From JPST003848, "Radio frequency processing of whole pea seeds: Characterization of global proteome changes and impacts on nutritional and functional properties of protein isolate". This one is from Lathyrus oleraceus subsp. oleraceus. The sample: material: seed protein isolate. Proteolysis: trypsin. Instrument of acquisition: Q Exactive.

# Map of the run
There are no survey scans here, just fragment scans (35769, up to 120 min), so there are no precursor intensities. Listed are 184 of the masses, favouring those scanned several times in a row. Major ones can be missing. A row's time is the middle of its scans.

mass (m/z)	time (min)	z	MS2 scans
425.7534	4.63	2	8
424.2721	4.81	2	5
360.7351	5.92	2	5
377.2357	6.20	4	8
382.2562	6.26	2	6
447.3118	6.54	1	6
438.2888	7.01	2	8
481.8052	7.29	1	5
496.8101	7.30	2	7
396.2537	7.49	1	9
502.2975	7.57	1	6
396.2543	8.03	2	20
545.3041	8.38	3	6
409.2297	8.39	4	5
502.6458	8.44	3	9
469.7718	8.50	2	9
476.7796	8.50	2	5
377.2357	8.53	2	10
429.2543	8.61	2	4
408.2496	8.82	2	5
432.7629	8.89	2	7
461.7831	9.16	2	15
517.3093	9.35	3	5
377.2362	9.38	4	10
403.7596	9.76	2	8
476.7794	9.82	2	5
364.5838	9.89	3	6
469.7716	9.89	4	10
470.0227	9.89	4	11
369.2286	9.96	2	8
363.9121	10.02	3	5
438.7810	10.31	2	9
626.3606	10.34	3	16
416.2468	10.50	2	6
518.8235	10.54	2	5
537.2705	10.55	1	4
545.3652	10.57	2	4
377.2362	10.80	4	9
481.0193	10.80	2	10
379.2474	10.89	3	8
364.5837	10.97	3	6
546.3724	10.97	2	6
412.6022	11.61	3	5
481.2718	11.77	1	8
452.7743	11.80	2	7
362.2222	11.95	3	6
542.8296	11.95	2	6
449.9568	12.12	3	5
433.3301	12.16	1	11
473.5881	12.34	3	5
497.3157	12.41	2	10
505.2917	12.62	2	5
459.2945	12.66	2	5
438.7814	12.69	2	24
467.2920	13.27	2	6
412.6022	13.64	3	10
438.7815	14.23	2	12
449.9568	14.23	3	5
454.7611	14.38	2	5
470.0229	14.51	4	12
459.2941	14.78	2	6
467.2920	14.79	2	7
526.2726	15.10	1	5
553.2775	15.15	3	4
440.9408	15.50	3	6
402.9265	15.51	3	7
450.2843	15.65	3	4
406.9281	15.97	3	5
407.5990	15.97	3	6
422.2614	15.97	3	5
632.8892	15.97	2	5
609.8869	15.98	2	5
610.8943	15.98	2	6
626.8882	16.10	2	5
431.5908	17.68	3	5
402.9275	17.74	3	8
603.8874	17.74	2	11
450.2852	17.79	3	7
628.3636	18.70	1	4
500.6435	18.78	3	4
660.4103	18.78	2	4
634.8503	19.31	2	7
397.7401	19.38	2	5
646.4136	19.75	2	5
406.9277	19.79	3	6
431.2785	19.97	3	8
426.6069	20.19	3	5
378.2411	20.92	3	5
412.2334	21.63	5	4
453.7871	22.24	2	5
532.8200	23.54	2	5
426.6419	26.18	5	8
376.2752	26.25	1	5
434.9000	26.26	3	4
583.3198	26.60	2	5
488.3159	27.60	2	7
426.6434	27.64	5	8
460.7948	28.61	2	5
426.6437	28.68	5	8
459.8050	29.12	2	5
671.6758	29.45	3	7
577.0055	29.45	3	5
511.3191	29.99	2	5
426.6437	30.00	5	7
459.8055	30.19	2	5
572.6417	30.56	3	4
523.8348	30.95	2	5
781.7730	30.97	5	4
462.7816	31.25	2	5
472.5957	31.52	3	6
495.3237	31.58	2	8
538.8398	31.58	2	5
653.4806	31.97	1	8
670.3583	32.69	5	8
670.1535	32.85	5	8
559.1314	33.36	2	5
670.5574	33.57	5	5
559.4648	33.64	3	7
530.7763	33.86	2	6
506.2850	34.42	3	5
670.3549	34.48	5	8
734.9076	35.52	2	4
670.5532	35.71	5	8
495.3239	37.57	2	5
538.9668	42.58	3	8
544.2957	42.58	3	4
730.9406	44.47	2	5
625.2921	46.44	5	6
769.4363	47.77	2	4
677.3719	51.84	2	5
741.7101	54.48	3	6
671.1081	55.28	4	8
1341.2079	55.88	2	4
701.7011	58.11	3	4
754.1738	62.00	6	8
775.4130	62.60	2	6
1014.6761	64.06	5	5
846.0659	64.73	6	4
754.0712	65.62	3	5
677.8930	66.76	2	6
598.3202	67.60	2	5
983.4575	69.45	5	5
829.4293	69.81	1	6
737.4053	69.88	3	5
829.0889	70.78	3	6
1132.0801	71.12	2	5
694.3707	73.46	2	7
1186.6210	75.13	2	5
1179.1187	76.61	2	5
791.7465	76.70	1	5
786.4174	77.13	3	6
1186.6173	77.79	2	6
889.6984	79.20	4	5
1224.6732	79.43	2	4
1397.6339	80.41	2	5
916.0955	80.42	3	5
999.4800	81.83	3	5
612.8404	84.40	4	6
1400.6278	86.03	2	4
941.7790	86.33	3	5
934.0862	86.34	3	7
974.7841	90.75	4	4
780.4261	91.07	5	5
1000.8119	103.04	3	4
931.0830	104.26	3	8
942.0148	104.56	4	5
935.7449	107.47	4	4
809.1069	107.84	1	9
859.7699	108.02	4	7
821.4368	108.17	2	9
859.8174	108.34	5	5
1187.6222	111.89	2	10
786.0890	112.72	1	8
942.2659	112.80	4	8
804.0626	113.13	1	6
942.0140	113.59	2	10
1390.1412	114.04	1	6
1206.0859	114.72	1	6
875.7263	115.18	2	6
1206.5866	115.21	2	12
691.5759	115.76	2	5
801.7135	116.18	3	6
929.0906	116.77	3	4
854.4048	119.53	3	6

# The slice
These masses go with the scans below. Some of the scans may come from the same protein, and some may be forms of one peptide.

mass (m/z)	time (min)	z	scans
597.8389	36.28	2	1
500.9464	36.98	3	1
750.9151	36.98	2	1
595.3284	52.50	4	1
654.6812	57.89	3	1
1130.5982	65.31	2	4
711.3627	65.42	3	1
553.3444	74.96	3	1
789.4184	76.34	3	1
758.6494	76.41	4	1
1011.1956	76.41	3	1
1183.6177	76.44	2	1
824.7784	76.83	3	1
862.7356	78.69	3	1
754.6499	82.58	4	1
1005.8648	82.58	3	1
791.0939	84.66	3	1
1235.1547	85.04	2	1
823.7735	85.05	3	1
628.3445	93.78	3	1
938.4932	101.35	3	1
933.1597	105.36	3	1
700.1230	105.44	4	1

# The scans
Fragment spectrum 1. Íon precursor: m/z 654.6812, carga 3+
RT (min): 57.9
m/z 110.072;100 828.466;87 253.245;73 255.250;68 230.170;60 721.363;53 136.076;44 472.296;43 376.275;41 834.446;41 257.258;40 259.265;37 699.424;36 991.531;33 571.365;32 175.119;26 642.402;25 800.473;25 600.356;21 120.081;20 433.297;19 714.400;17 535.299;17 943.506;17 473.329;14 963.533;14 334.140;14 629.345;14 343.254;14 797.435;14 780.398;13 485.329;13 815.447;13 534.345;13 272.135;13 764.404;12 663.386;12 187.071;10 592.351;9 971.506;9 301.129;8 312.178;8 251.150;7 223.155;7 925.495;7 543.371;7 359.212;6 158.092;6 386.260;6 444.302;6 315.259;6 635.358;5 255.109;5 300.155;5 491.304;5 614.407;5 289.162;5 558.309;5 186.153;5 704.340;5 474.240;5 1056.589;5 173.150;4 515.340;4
Likeliest peptide: (+229.16)-LEVAGEYHLGEFVNR
Assignment confidence: 0.99
Close rivals: none
Source protein: DNA damage-binding protein 1 (KIW84_071575, A0A9D4VKK3)
What each peak is:
ion	m/z
imm. H	110.072
imm. F	120.081
imm. Y	136.076
y1-NH3	158.092
y1	175.119
int GE	187.071
int HL-CO	223.155
tag ion	230.170
int HL	251.150
y2-NH3	272.135
y2	289.162
int EVA	300.155
int YH	301.129
a1	315.259
int GEF	334.140
b1	343.254
a2	444.302
b2	472.296
y4	535.299
a3	543.371
b3	571.365
a4	614.407
b4	642.402
b5	699.424
y6-NH3	704.340
y6	721.363
a6	800.473
b6	828.466
y7	834.446
a7	963.533
y8	971.506
b7	991.531

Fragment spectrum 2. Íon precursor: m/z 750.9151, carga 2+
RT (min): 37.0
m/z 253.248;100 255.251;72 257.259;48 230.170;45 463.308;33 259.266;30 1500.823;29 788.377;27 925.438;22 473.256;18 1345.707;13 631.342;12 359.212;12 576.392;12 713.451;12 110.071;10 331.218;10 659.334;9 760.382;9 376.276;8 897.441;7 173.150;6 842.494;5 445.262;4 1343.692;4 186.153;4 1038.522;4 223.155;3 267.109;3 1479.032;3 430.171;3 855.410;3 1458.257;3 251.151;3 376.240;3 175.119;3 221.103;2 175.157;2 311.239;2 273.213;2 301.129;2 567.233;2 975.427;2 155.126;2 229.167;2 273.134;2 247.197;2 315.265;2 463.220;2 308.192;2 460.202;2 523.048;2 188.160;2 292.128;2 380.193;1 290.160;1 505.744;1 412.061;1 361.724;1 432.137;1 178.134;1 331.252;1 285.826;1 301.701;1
Likeliest peptide: (+229.16)-ENWEHISK(+229.16)
Assignment confidence: 0.99
Close rivals: none
Source protein: Aminopeptidase (KIW84_051242, A0A9D4WJM1)
What each peak is:
ion	m/z
imm. H	110.071
tag ion	230.170
a1	331.218
b1	359.212
y1	376.276
int EHI	380.193
int NWE	430.171
a2	445.262
b5^2	463.220
y2	463.308
b2	473.256
int NWEH	567.233
y3	576.392
a3	631.342
b3	659.334
y4	713.451
a4	760.382
b4	788.377
y5	842.494
a5	897.441
b5	925.438
b6	1038.522
precursor	1500.823

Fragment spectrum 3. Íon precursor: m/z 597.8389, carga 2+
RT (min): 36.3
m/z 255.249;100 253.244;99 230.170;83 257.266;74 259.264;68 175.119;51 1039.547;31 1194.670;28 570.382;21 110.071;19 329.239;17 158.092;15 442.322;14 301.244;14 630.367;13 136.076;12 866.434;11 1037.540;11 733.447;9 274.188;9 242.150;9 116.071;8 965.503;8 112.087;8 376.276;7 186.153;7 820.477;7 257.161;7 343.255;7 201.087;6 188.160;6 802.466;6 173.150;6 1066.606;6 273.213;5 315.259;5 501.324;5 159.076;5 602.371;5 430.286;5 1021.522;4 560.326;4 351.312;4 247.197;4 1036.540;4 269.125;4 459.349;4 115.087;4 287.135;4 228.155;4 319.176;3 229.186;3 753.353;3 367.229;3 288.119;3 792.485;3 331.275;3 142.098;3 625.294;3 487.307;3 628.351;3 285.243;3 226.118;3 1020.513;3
Likeliest peptide: (+229.16)-VLQYSAER
Assignment confidence: 0.99
Close rivals: none
Source protein: Aminopeptidase (KIW84_051242, A0A9D4WJM1)
What each peak is:
ion	m/z
imm. R-NH3	112.087
imm. Y	136.076
y1-NH3	158.092
y1	175.119
tag ion	230.170
y2-NH3	287.135
int SAE	288.119
a1	301.244
b1	329.239
b2	442.322
b3	570.382
y5	625.294
b4	733.447
y6	753.353
a5	792.485
b5-H2O	802.466
b5	820.477
y7	866.434
precursor	1194.670

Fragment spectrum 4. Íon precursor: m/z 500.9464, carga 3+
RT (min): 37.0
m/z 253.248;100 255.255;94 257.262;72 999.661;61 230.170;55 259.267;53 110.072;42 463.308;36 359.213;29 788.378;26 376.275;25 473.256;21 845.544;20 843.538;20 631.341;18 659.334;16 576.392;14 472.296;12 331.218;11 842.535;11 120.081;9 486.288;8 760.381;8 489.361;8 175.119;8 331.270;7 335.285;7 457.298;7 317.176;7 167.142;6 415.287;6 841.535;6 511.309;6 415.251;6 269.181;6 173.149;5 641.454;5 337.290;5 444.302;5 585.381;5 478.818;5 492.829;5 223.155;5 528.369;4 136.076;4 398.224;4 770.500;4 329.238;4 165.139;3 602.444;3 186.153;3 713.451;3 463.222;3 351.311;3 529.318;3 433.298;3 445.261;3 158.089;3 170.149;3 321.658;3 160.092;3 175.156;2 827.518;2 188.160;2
Same neutral mass as scan 2, in a different charge state and at about the same time. The peaks in common include scan 2's b2, b3, b4, b5^2, y1, y2, y3 and y4.
Likeliest peptide: (+229.16)-ENWEHISK(+229.16)
Assignment confidence: 0.99
Close rivals: none
Source protein: Aminopeptidase (KIW84_051242, A0A9D4WJM1)
What each peak is:
ion	m/z
imm. H	110.072
y2-H2O^2	223.155
tag ion	230.170
a1	331.218
b1	359.213
y1	376.275
a2	445.261
b5^2	463.222
y2	463.308
b2	473.256
y3	576.392
a3	631.341
b3	659.334
y4	713.451
a4	760.381
b4	788.378

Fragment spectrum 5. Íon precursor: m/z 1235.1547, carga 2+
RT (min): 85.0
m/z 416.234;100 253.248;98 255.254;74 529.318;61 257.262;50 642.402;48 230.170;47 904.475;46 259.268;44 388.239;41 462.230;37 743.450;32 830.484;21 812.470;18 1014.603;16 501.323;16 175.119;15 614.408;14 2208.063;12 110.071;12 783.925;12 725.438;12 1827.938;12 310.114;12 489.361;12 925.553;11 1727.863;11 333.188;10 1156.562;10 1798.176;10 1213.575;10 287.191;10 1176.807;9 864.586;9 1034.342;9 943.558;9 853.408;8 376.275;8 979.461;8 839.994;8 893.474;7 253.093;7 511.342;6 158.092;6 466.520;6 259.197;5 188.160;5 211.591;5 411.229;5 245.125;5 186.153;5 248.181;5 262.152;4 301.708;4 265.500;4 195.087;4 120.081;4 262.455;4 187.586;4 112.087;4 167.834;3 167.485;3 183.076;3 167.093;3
Likeliest peptide: (+229.16)-GEILTSLAELGHDLTLDEASR
Assignment confidence: 0.99
Close rivals: none
Source protein: Aminopeptidase (KIW84_051242, A0A9D4WJM1)
What each peak is:
ion	m/z
imm. H	110.071
imm. R-NH3	112.087
y1-NH3	158.092
int GH-CO	167.093
y1	175.119
int GH	195.087
tag ion	230.170
y2-NH3	245.125
int HD	253.093
a1	259.197
y2	262.152
b1	287.191
int GHD	310.114
y3	333.188
a2	388.239
b2	416.234
y4	462.230
a3	501.323
b3	529.318
a4	614.408
b4	642.402
b5-H2O	725.438
b5	743.450
b6-H2O	812.470
b6	830.484
y8	904.475
b7-H2O	925.553
b7	943.558
b8	1014.603
y10	1156.562
y11	1213.575

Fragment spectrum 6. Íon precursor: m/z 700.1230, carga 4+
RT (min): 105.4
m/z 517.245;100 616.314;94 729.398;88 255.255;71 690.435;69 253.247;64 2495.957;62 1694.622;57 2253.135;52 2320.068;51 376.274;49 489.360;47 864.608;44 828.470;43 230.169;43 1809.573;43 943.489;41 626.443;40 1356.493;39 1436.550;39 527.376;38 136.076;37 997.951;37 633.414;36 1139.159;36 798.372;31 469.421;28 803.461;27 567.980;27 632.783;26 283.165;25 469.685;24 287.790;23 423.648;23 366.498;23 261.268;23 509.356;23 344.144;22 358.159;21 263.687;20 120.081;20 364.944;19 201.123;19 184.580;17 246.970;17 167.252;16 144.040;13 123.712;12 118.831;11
Likeliest peptide: (+229.16)-GDDVIVDLDATLEDLYMGGSLK(+229.16)
Assignment confidence: 0.90
Close rivals: none
Source protein: DnaJ protein ERDJ3B (KIW84_030927, A0A9D5AZZ0)
What each peak is:
ion	m/z
imm. Y	136.076
tag ion	230.169
int DLD	344.144
int LED	358.159
y1	376.274
y2	489.360
b3	517.245
b4	616.314
y4	633.414
y5	690.435
b5	729.398
y6-H2O	803.461
b6	828.470
b7	943.489

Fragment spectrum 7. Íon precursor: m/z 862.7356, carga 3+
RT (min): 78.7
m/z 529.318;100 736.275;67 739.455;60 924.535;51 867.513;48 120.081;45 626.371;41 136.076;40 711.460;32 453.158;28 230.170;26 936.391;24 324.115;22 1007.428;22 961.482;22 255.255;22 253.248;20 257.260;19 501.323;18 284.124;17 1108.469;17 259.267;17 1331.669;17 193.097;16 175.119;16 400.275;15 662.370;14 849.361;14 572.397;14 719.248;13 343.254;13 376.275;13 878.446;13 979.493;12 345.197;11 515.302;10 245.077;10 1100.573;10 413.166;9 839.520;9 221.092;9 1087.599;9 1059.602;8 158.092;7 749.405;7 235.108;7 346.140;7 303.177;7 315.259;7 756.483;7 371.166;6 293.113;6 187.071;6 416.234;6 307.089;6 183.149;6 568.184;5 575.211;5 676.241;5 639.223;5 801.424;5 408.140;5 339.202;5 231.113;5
Likeliest peptide: no peptide assigned

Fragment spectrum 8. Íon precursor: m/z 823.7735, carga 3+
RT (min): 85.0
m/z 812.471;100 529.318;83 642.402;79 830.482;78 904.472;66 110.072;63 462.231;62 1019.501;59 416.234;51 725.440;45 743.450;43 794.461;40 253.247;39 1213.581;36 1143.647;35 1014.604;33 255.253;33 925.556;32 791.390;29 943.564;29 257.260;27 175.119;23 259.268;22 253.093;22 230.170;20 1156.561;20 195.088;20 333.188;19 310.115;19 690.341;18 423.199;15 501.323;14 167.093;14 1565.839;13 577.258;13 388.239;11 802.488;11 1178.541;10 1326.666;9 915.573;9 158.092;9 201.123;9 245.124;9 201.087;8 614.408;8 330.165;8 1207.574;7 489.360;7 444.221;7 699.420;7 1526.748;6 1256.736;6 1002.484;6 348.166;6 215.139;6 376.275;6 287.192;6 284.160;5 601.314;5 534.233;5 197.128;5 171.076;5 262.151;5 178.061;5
The same neutral mass as scan 5, at another charge and at about the same time. The peaks in common include that scan's b8, y1, y2, y3, y4, y8, y10 and y11.
Likeliest peptide: (+229.16)-GEILTSLAELGHDLTLDEASR
Assignment confidence: 0.99
Close rivals: none
Source protein: Aminopeptidase (KIW84_051242, A0A9D4WJM1)
What each peak is:
ion	m/z
imm. H	110.072
y1-NH3	158.092
int GH-CO	167.093
y1	175.119
int GH	195.088
int LT-H2O	197.128
int AE	201.087
int SL	201.123
int LT	215.139
tag ion	230.170
y2-NH3	245.124
int HD	253.093
y2	262.151
b1	287.192
int GHD	310.115
int DLT	330.165
y3	333.188
a2	388.239
b2	416.234
int LGHD	423.199
y4-H2O	444.221
y4	462.231
a3	501.323
b3	529.318
y5	577.258
a4	614.408
b4	642.402
y6	690.341
b5-H2O	725.440
b5	743.450
y7	791.390
a6	802.488
b6-H2O	812.471
b6	830.482
y8	904.472
a7	915.573
b7-H2O	925.556
b7	943.564
b8	1014.604
y9	1019.501
b9	1143.647
y10	1156.561
y11	1213.581
b10	1256.736
y12	1326.666
y14	1526.748
b13	1565.839

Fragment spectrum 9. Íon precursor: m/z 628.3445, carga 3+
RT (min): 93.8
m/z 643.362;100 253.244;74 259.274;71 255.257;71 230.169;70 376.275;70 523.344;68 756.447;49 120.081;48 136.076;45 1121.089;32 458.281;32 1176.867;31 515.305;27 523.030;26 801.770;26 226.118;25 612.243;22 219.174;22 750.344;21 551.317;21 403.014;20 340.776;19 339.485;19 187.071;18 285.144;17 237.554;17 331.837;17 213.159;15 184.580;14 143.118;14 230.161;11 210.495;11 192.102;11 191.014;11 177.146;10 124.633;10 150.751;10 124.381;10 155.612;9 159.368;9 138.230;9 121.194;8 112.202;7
Likeliest peptide: not identified

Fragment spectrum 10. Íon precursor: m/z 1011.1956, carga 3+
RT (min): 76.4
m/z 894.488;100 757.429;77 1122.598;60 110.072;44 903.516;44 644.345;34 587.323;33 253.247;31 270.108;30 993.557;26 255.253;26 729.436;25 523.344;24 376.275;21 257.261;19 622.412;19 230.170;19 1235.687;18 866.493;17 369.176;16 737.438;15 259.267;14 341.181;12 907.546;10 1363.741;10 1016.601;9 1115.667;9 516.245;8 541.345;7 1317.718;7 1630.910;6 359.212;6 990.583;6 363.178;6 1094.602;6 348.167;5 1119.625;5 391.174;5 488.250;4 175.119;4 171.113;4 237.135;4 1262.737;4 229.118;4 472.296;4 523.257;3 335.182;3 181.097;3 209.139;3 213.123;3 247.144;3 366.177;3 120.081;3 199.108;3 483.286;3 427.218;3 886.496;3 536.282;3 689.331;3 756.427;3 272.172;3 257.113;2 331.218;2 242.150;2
Likeliest peptide: (+229.16)-ELDGIHVELQATDPTEM(+15.99)GLDVFK(+229.16)
Assignment confidence: 0.99
Close rivals: none
Source protein: Actin-depolymerizing factor 2 (KIW84_014675, A0A9D5BNR1)
What each peak is:
ion	m/z
imm. H	110.072
imm. F	120.081
int GI	171.113
int PT-H2O	181.097
int PT	199.108
int HV-CO	209.139
int LD	229.118
tag ion	230.170
int HV	237.135
int LQ	242.150
int VF	247.144
a1	331.218
int HVE-H2O	348.167
b1	359.212
int HVE	366.177
y1	376.275
b2	472.296
y2	523.344
b3	587.323
y3	622.412
b4	644.345
a5	729.436
y4	737.438
b5	757.429
a6	866.493
b6	894.488
y6	907.546
y7-CH4SO	990.583
b7	993.557
a8	1094.602
y8-CH4SO	1119.625
b8	1122.598
b9	1235.687
y10-CH4SO	1317.718
b10	1363.741

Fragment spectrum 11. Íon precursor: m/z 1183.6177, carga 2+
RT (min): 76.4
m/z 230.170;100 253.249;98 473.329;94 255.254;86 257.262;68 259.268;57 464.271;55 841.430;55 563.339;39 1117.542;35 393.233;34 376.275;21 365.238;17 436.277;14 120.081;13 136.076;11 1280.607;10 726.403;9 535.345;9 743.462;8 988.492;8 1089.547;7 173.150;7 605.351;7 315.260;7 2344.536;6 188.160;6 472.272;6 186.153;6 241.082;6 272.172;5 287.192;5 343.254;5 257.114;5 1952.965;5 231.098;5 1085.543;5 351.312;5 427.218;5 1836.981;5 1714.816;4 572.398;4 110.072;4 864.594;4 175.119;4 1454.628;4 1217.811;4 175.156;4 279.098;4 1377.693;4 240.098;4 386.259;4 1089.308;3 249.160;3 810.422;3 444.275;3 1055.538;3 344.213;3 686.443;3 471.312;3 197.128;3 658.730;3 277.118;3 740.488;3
Likeliest peptide: (+229.16)-YAVYDFEYLTEGNVPK(+229.16)
Assignment confidence: 0.99
Close rivals: none
Source protein: Actin-depolymerizing factor 2 (KIW84_014675, A0A9D5BNR1)
What each peak is:
ion	m/z
imm. F	120.081
imm. Y	136.076
int VP	197.128
tag ion	230.170
int TE	231.098
int FE	277.118
int YD	279.098
a1	365.238
y1	376.275
b1	393.233
a2	436.277
b2	464.271
y2	473.329
a3	535.345
b3	563.339
y3	572.398
y4	686.443
b4	726.403
y5	743.462
b5	841.430
b6	988.492
a7	1089.547
b7	1117.542
b8	1280.607

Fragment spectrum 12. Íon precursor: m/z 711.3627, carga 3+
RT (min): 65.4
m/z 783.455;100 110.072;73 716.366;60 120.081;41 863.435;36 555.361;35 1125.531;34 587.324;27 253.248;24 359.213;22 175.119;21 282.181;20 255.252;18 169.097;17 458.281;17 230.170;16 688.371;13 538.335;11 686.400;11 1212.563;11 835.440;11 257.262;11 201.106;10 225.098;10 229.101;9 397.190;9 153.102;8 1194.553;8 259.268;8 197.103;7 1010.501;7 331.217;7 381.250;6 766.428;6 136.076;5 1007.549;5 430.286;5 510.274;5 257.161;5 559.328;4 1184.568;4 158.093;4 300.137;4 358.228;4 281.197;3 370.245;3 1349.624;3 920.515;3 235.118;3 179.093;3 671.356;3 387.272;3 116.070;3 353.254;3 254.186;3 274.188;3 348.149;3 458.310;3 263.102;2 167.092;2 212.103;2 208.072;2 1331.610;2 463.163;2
Likeliest peptide: (+229.16)-EVEEFFDSHPMPAIVR
Assignment confidence: 0.99
Close rivals: none
Source protein: Aminopeptidase (KIW84_051242, A0A9D4WJM1)
What each peak is:
ion	m/z
imm. H	110.072
imm. F	120.081
y1-NH3	158.093
int PA	169.097
y1	175.119
int SH-CO	197.103
int PM-CO	201.106
int SH	225.098
int PM	229.101
tag ion	230.170
int HP	235.118
y2-NH3	257.161
int FD	263.102
y2	274.188
int PAI	282.181
int MPA	300.137
a1	331.217
b1	359.213
y3-NH3	370.245
int PAIV	381.250
y3	387.272
int PMPA	397.190
a2	430.286
b2	458.281
y4	458.310
int PMPAI	510.274
y5-NH3	538.335
y5	555.361
a3	559.328
b3	587.324
y6	686.400
a4	688.371
b4	716.366
y7-NH3	766.428
y7	783.455
a5	835.440
b5	863.435
y8	920.515
y9	1007.549
b6	1010.501
b7	1125.531
a8	1184.568
b8-H2O	1194.553
b8	1212.563
b9-H2O	1331.610
b9	1349.624

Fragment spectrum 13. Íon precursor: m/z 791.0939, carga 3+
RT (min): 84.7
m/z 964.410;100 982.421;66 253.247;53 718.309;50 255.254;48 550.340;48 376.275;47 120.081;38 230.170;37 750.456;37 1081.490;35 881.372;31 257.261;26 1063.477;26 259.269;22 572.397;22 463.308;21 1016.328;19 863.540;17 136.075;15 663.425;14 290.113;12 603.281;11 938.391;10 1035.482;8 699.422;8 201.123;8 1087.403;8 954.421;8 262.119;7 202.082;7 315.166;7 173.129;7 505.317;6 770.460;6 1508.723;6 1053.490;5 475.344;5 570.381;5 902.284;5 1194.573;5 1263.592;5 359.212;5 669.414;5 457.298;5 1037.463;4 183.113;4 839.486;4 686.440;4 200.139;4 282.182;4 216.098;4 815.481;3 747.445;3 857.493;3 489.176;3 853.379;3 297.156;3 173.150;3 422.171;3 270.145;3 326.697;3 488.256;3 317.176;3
Likeliest peptide: (+229.16)-EEDDYTVLSNLISISSK(+229.16)
Assignment confidence: 0.99
Close rivals: none
Source protein: Aminopeptidase (KIW84_051242, A0A9D4WJM1)
What each peak is:
ion	m/z
imm. Y	136.075
int TV-CO	173.129
int TV-H2O	183.113
int TV	201.123
int SN	202.082
tag ion	230.170
int LSN-H2O	297.156
int LSN	315.166
b1	359.212
y1	376.275
y2	463.308
b2	488.256
y3	550.340
b3	603.281
y4	663.425
b4	718.309
y5	750.456
a5	853.379
y6	863.540
b5	881.372
a6	954.421
b6-H2O	964.410
b6	982.421
a7	1053.490
b7-H2O	1063.477
b7	1081.490
b8	1194.573
b9-H2O	1263.592
b11	1508.723

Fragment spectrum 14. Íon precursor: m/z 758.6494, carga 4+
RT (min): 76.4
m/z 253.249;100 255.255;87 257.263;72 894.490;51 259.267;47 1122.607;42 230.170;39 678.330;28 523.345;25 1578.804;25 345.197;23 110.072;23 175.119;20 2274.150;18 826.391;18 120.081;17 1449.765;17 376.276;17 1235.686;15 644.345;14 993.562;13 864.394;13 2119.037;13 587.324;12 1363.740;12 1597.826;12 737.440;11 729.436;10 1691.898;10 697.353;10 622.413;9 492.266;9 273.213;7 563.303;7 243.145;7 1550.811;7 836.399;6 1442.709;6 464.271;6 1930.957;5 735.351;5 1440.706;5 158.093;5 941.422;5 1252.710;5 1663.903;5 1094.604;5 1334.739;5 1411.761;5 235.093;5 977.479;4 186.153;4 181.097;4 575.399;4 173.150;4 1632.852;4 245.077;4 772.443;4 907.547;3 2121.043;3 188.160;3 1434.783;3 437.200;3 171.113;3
The same neutral mass as scan 10, at another charge and at about the same time. Recurring here: scan 10's b8, b9, b10, y1, y2, y3, y4 and y6.
Likeliest peptide: (+229.16)-ELDGIHVELQATDPTEM(+15.99)GLDVFK(+229.16)
Assignment confidence: 0.99
Close rivals: none
Source protein: Actin-depolymerizing factor 2 (KIW84_014675, A0A9D5BNR1)
What each peak is:
ion	m/z
imm. H	110.072
imm. F	120.081
tag ion	230.170
y1	376.276
y2	523.345
b3	587.324
y3	622.413
b4	644.345
y4	737.440
b6	894.490
y6	907.547
b7	993.562
a8	1094.604
b8	1122.607
b9	1235.686
b10	1363.740
b11	1434.783
b13-H2O	1632.852

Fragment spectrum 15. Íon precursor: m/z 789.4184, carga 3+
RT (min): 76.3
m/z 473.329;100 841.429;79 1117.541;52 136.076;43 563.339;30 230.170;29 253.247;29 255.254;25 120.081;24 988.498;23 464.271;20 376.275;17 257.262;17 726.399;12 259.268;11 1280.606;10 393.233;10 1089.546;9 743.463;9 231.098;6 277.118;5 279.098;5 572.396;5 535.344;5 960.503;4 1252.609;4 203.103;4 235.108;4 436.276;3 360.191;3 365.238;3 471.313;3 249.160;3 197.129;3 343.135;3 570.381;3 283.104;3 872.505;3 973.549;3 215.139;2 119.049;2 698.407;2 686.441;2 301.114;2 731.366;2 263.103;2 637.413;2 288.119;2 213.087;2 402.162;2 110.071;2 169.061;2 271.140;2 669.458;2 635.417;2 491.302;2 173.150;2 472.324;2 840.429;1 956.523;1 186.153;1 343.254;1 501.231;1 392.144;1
Same neutral mass as scan 11, at another charge and at about the same time. Recurring here: scan 11's b6, b7, b8, y1, y2, y3, y4 and y5.
Likeliest peptide: (+229.16)-YAVYDFEYLTEGNVPK(+229.16)
Assignment confidence: 0.99
Close rivals: none
Source protein: Actin-depolymerizing factor 2 (KIW84_014675, A0A9D5BNR1)
What each peak is:
ion	m/z
imm. F	120.081
imm. Y	136.076
int VP	197.129
int TE-CO	203.103
int TE-H2O	213.087
int LT	215.139
tag ion	230.170
int TE	231.098
int DF-CO	235.108
int DF	263.103
int GNV	271.140
int FE	277.118
int YD	279.098
int EGN-H2O	283.104
int TEG	288.119
int EGN	301.114
a1	365.238
y1	376.275
int DFE	392.144
b1	393.233
int TEGN	402.162
a2	436.276
b2	464.271
y2	473.329
a3	535.344
b3	563.339
y3	572.396
y4	686.441
a4	698.407
b4	726.399
y5	743.463
b5	841.429
y6	872.505
y7-NH3	956.523
a6	960.503
y7	973.549
b6	988.498
a7	1089.546
b7	1117.541
a8	1252.609
b8	1280.606

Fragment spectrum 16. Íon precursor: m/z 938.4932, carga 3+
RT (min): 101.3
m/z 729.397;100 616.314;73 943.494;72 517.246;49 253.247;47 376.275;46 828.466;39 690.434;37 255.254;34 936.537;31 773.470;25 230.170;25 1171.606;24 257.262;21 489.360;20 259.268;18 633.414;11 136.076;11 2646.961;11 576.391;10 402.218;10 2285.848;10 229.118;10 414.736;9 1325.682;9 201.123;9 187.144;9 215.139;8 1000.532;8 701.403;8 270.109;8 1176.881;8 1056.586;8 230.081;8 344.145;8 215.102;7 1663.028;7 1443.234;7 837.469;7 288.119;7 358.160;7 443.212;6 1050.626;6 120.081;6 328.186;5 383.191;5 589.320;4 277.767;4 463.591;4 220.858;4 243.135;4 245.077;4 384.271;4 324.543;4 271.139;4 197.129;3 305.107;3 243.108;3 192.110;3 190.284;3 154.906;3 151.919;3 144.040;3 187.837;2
Compared with scan 6, the neutral mass is about 15.99 Da heavier. The peaks in common include that scan's b4, b5, b6, b7, y1, y2, y4 and y5.
Likeliest peptide: (+229.16)-GDDVIVDLDATLEDLYM(+15.99)GGSLK(+229.16)
Assignment confidence: 0.99
Close rivals: none
Source protein: DnaJ protein ERDJ3B (KIW84_030927, A0A9D5AZZ0)
What each peak is:
ion	m/z
imm. Y	136.076
int TL-CO	187.144
int TL-H2O	197.129
int SL	201.123
int DV	215.102
int TL	215.139
int DL	229.118
tag ion	230.170
int LE	243.135
int ED	245.077
int DAT-H2O	270.109
int DAT	288.119
int DVI	328.186
int DLD	344.145
int LED	358.160
y1	376.275
b2	402.218
int DDVI	443.212
y2	489.360
b3	517.246
y3	576.391
b4	616.314
y4	633.414
y5	690.434
a5	701.403
b5	729.397
y6-CH4SO	773.470
b6	828.466
y6	837.469
y7-CH4SO	936.537
b7	943.494
y7	1000.532
b8	1056.586
b9	1171.606
b11-H2O	1325.682

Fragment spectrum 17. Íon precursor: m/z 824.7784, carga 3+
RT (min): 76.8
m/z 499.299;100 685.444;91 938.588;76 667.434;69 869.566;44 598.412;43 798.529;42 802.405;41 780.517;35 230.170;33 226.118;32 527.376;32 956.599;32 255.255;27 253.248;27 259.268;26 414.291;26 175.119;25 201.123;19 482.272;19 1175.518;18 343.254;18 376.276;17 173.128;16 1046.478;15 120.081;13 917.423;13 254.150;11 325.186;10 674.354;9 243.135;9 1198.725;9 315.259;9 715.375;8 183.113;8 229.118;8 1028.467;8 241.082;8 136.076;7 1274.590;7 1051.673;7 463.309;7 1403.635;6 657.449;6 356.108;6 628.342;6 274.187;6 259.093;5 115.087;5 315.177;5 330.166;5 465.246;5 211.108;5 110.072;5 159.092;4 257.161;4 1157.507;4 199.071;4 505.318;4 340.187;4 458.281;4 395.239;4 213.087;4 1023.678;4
Likeliest peptide: (+229.16)-LALASLASIEVEEDSSEPQVR
Assignment confidence: 0.90
Close rivals: none
Source protein: J domain-containing protein (KIW84_044909, A0A9D5ATJ2)
What each peak is:
ion	m/z
int SL-CO	173.128
y1	175.119
int SL-H2O	183.113
int SL	201.123
int EV-H2O	211.108
int PQ	226.118
int EV	229.118
tag ion	230.170
int EE-H2O	241.082
int IE	243.135
y2-NH3	257.161
int EE	259.093
y2	274.187
a1	315.259
int PQV	325.186
int SIE	330.166
b1	343.254
b2	414.291
y4-NH3	482.272
y4	499.299
b3	527.376
b4	598.412
y5	628.342
a5	657.449
b5-H2O	667.434
b5	685.444
y6	715.375
b6-H2O	780.517
b6	798.529
y7	802.405
b7	869.566
b8-H2O	938.588
b8	956.599
y9-H2O	1028.467
y9	1046.478
b9-H2O	1051.673
y10-H2O	1157.507
y10	1175.518
b10	1198.725
y11	1274.590
y12	1403.635

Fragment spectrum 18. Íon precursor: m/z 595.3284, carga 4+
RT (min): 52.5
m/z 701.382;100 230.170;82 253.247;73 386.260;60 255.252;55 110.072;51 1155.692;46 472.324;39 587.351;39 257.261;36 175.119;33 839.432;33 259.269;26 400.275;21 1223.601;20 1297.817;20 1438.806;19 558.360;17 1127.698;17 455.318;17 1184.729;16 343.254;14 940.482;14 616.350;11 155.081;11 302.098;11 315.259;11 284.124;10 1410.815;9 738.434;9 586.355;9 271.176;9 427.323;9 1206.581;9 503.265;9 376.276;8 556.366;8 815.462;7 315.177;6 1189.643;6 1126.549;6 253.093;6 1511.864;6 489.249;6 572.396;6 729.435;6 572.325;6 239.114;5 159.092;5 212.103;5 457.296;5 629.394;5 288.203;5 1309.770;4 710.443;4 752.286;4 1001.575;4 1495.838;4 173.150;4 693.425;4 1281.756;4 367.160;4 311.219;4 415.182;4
Likeliest peptide: (+229.16)-LGWDPK(+229.16)PGETHDDALLR
Assignment confidence: 0.50
Close rivals: (+229.16)-IGWDPK(+229.16)PGETHDDALLR (0.50)
I/L variants: identical fragment masses.
Source protein: Aminopeptidase (KIW84_051242, A0A9D4WJM1)
What each peak is (top candidate):
ion	m/z
imm. H	110.072
int PG	155.081
imm. W	159.092
y1	175.119
tag ion	230.170
int TH	239.114
int HD	253.093
y2-NH3	271.176
int PGE	284.124
y2	288.203
int DDA	302.098
a1	315.259
b1	343.254
b2	400.275
int DDAL	415.182
int PK(+229.16)-CO	427.323
int PK(+229.16)	455.318
y4	472.324
a3	558.360
b3	586.355
y5	587.351
b4	701.382
int PK(+229.16)PGE	738.434
y7	839.432
y8	940.482
y10	1126.549
a6	1127.698
b6	1155.692
precursor^2	1189.643
y11-NH3	1206.581
y11	1223.601
b8	1309.770
a9	1410.815
b9	1438.806

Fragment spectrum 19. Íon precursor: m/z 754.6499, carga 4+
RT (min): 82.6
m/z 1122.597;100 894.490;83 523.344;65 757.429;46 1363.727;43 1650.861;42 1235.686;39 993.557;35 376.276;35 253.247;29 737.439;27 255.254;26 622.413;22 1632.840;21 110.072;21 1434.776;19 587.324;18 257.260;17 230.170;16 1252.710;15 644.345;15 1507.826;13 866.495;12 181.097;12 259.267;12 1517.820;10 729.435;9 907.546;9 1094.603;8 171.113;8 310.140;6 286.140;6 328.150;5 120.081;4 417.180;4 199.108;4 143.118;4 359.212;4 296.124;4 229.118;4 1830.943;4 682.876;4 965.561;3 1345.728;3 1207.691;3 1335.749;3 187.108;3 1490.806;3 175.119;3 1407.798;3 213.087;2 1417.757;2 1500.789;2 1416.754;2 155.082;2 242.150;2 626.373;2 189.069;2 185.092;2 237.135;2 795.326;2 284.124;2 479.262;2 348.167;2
Relative to scan 10, this peptide measures about 15.99 Da lighter. Recurring here: that scan's b7, b8, b9, y1, y2, y3, y4 and y6.
Likeliest peptide: (+229.16)-ELDGIHVELQATDPTEMGLDVFK(+229.16)
Assignment confidence: 0.99
Close rivals: none
Source protein: Actin-depolymerizing factor 2 (KIW84_014675, A0A9D5BNR1)
What each peak is:
ion	m/z
imm. H	110.072
imm. F	120.081
int GI-CO	143.118
int GI	171.113
int PT-H2O	181.097
int DP-CO	185.092
int MG	189.069
int PT	199.108
int DP	213.087
int LD	229.118
tag ion	230.170
int HV	237.135
int LQ	242.150
int LDG	286.140
int PTE-H2O	310.140
int PTE	328.150
b1	359.212
y1	376.276
int MGLD	417.180
int IHVE	479.262
y2	523.344
b3	587.324
y3	622.413
b4	644.345
a5	729.435
y4	737.439
b5	757.429
a6	866.495
b6	894.490
y6	907.546
a7	965.561
b7	993.557
a8	1094.603
b8	1122.597
a9	1207.691
b9	1235.686
b10-H2O	1345.728
b11-NH3	1417.757
b11	1434.776
b12-H2O	1517.820
b13-H2O	1632.840
b13	1650.861
b15-H2O	1830.943

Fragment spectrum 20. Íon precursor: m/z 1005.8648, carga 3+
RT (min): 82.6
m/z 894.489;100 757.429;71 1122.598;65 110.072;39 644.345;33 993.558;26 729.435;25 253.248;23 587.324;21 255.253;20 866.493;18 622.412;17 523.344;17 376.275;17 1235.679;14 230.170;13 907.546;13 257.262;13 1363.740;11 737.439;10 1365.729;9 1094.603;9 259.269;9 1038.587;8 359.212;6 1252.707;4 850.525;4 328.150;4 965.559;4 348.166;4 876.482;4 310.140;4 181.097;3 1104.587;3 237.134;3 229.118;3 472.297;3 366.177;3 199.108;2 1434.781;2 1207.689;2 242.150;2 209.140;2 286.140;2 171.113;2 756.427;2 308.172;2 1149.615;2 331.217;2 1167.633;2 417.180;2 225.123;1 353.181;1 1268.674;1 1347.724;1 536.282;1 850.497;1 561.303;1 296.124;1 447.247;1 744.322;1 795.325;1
Same neutral mass as scan 19, at another charge and at about the same time. Shared peaks include that scan's b8, b9, b11, y1, y2, y3, y4 and y6.
Likeliest peptide: (+229.16)-ELDGIHVELQATDPTEMGLDVFK(+229.16)
Assignment confidence: 0.99
Close rivals: none
Source protein: Actin-depolymerizing factor 2 (KIW84_014675, A0A9D5BNR1)
What each peak is:
ion	m/z
imm. H	110.072
int GI	171.113
int PT-H2O	181.097
int PT	199.108
int HV-CO	209.140
int LD	229.118
tag ion	230.170
int HV	237.134
int LQ	242.150
int LDG	286.140
int GIH	308.172
int PTE-H2O	310.140
int PTE	328.150
a1	331.217
int HVE-H2O	348.166
b1	359.212
int HVE	366.177
y1	376.275
int MGLD	417.180
b2	472.297
y2	523.344
b3	587.324
y3	622.412
b4	644.345
a5	729.435
y4	737.439
b5	757.429
y5	850.525
a6	866.493
b6-H2O	876.482
b6	894.489
y6	907.546
a7	965.559
b7	993.558
y7	1038.587
a8	1094.603
b8-H2O	1104.587
b8	1122.598
y8-H2O	1149.615
y8	1167.633
a9	1207.689
b9	1235.679
y9	1268.674
y10-H2O	1347.724
b10	1363.740
y10	1365.729
b11	1434.781

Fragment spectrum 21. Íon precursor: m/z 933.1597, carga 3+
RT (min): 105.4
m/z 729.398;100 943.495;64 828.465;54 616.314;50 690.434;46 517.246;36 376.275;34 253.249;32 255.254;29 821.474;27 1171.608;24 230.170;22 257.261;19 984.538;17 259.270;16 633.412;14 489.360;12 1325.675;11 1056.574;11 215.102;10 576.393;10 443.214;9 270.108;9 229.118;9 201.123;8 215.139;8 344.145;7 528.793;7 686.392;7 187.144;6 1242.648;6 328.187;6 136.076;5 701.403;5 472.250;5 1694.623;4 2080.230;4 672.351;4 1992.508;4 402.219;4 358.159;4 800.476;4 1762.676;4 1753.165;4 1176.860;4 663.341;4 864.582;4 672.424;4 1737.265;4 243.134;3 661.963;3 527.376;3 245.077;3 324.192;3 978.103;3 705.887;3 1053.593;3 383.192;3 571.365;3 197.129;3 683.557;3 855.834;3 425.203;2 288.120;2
Same neutral mass as scan 6, at another charge and at about the same time. The peaks in common include that scan's b4, b5, b6, b7, y1, y2, y4 and y5.
Likeliest peptide: (+229.16)-GDDVIVDLDATLEDLYMGGSLK(+229.16)
Assignment confidence: 0.99
Close rivals: none
Source protein: DnaJ protein ERDJ3B (KIW84_030927, A0A9D5AZZ0)
What each peak is:
ion	m/z
imm. Y	136.076
int TL-CO	187.144
int TL-H2O	197.129
int SL	201.123
int DV	215.102
int TL	215.139
int DL	229.118
tag ion	230.170
int LE	243.134
int ED	245.077
int DAT-H2O	270.108
int DAT	288.120
int DVI	328.187
int DLD	344.145
int LED	358.159
y1	376.275
b2	402.219
int DDVI	443.214
y2	489.360
b3	517.246
y3	576.393
b4	616.314
y4	633.412
y5-H2O	672.424
y5	690.434
a5	701.403
b5	729.398
a6	800.476
y6	821.474
b6	828.465
b7	943.495
y7	984.538
b8	1056.574
b9	1171.608
b10	1242.648
b11-H2O	1325.675

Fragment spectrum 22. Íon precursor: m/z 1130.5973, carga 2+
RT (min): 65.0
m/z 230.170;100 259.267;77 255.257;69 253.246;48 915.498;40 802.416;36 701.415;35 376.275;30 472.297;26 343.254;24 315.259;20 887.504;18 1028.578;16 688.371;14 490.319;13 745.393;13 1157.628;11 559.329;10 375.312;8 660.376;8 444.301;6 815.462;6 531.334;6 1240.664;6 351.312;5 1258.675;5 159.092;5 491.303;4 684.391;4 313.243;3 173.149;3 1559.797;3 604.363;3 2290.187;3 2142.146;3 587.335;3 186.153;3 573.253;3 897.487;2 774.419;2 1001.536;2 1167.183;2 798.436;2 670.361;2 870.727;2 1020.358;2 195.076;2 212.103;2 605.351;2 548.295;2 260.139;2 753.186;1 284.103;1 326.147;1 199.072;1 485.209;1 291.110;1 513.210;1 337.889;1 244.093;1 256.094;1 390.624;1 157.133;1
Likeliest peptide: no reliable match
Seems to contain ions of: (+229.16)-IESEGGLIETWNPNNK(+229.16) (2+, m/z 1130.10): y1 376.275, b2 472.297, y2 490.319, b3 559.329, y3 604.363, b4 688.371, y4 701.415, b5 745.393, b6 802.416, y5 815.462, b7 915.498, y6 1001.536, b8 1028.578, b9 1157.628, b10 1258.675

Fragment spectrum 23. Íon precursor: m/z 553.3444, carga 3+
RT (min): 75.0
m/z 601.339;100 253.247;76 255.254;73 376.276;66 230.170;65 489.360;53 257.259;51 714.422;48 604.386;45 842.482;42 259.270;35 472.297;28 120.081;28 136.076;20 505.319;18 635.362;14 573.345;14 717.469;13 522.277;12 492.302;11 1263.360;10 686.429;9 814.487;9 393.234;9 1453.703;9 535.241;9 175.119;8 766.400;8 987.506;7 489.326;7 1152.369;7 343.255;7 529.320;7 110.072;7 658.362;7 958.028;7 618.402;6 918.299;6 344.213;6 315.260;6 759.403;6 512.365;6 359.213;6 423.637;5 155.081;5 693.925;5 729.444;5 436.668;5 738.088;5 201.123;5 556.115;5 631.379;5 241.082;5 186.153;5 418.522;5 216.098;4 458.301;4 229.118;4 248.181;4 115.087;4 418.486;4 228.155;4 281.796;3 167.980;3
Likeliest peptide: (+229.16)-LEELQVLDIK(+229.16)
Assignment confidence: 0.99
Close rivals: none
Source protein: DNA damage-binding protein 1 (KIW84_071575, A0A9D4VKK3)
What each peak is:
ion	m/z
tag ion	230.170
a1	315.260
b1	343.255
y1	376.276
b2	472.297
y2	489.360
a3	573.345
b3	601.339
y3	604.386
a4	686.429
b4	714.422
y4	717.469
a5	814.487
b5	842.482

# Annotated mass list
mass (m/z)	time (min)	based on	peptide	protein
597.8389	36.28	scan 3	(+229.16)-VLQYSAER	Aminopeptidase (A0A9D4WJM1)
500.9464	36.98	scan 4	(+229.16)-ENWEHISK(+229.16)	Aminopeptidase (A0A9D4WJM1)
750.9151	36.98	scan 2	(+229.16)-ENWEHISK(+229.16)	Aminopeptidase (A0A9D4WJM1)
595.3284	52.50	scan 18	(+229.16)-LGWDPK(+229.16)PGETHDDALLR (I or L uncertain)	Aminopeptidase (A0A9D4WJM1)
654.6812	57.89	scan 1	(+229.16)-LEVAGEYHLGEFVNR	DNA damage-binding protein 1 (A0A9D4VKK3)
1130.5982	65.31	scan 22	not assigned	-
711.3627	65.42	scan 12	(+229.16)-EVEEFFDSHPMPAIVR	Aminopeptidase (A0A9D4WJM1)
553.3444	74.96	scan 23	(+229.16)-LEELQVLDIK(+229.16)	DNA damage-binding protein 1 (A0A9D4VKK3)
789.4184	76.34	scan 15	(+229.16)-YAVYDFEYLTEGNVPK(+229.16)	Actin-depolymerizing factor 2 (A0A9D5BNR1)
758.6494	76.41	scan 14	(+229.16)-ELDGIHVELQATDPTEM(+15.99)GLDVFK(+229.16)	Actin-depolymerizing factor 2 (A0A9D5BNR1)
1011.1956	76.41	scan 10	(+229.16)-ELDGIHVELQATDPTEM(+15.99)GLDVFK(+229.16)	Actin-depolymerizing factor 2 (A0A9D5BNR1)
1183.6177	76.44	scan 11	(+229.16)-YAVYDFEYLTEGNVPK(+229.16)	Actin-depolymerizing factor 2 (A0A9D5BNR1)
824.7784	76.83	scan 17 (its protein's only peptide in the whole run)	(+229.16)-LALASLASIEVEEDSSEPQVR	J domain-containing protein (A0A9D5ATJ2) (rests on one peptide)
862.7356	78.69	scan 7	not assigned	-
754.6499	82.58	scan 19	(+229.16)-ELDGIHVELQATDPTEMGLDVFK(+229.16)	Actin-depolymerizing factor 2 (A0A9D5BNR1)
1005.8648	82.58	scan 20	(+229.16)-ELDGIHVELQATDPTEMGLDVFK(+229.16)	Actin-depolymerizing factor 2 (A0A9D5BNR1)
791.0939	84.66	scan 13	(+229.16)-EEDDYTVLSNLISISSK(+229.16)	Aminopeptidase (A0A9D4WJM1)
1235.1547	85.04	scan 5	(+229.16)-GEILTSLAELGHDLTLDEASR	Aminopeptidase (A0A9D4WJM1)
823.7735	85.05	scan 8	(+229.16)-GEILTSLAELGHDLTLDEASR	Aminopeptidase (A0A9D4WJM1)
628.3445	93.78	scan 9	not assigned	-
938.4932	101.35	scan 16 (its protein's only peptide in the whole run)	(+229.16)-GDDVIVDLDATLEDLYM(+15.99)GGSLK(+229.16)	DnaJ protein ERDJ3B (A0A9D5AZZ0) (rests on one peptide)
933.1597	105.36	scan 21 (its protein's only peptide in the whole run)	(+229.16)-GDDVIVDLDATLEDLYMGGSLK(+229.16)	DnaJ protein ERDJ3B (A0A9D5AZZ0) (rests on one peptide)
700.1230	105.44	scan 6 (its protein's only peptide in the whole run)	(+229.16)-GDDVIVDLDATLEDLYMGGSLK(+229.16)	DnaJ protein ERDJ3B (A0A9D5AZZ0) (rests on one peptide)

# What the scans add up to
- Scans 1 and 23: 2 peptides of DNA damage-binding protein 1 (KIW84_071575, A0A9D4VKK3). These scans cover residues 158-167 and 952-966 of its 1089 residues.
- Scans 2, 3, 4, 5, 8, 12, 13 and 18: 6 peptides of Aminopeptidase (KIW84_051242, A0A9D4WJM1). These scans cover residues 649-665, 688-733, 840-847 and 874-889 of its 926 residues.
- Scans 10, 11, 14, 15, 19 and 20: 2 peptides of Actin-depolymerizing factor 2 (KIW84_014675, A0A9D5BNR1). These scans cover residues 74-89 and 120-142 of its 146 residues.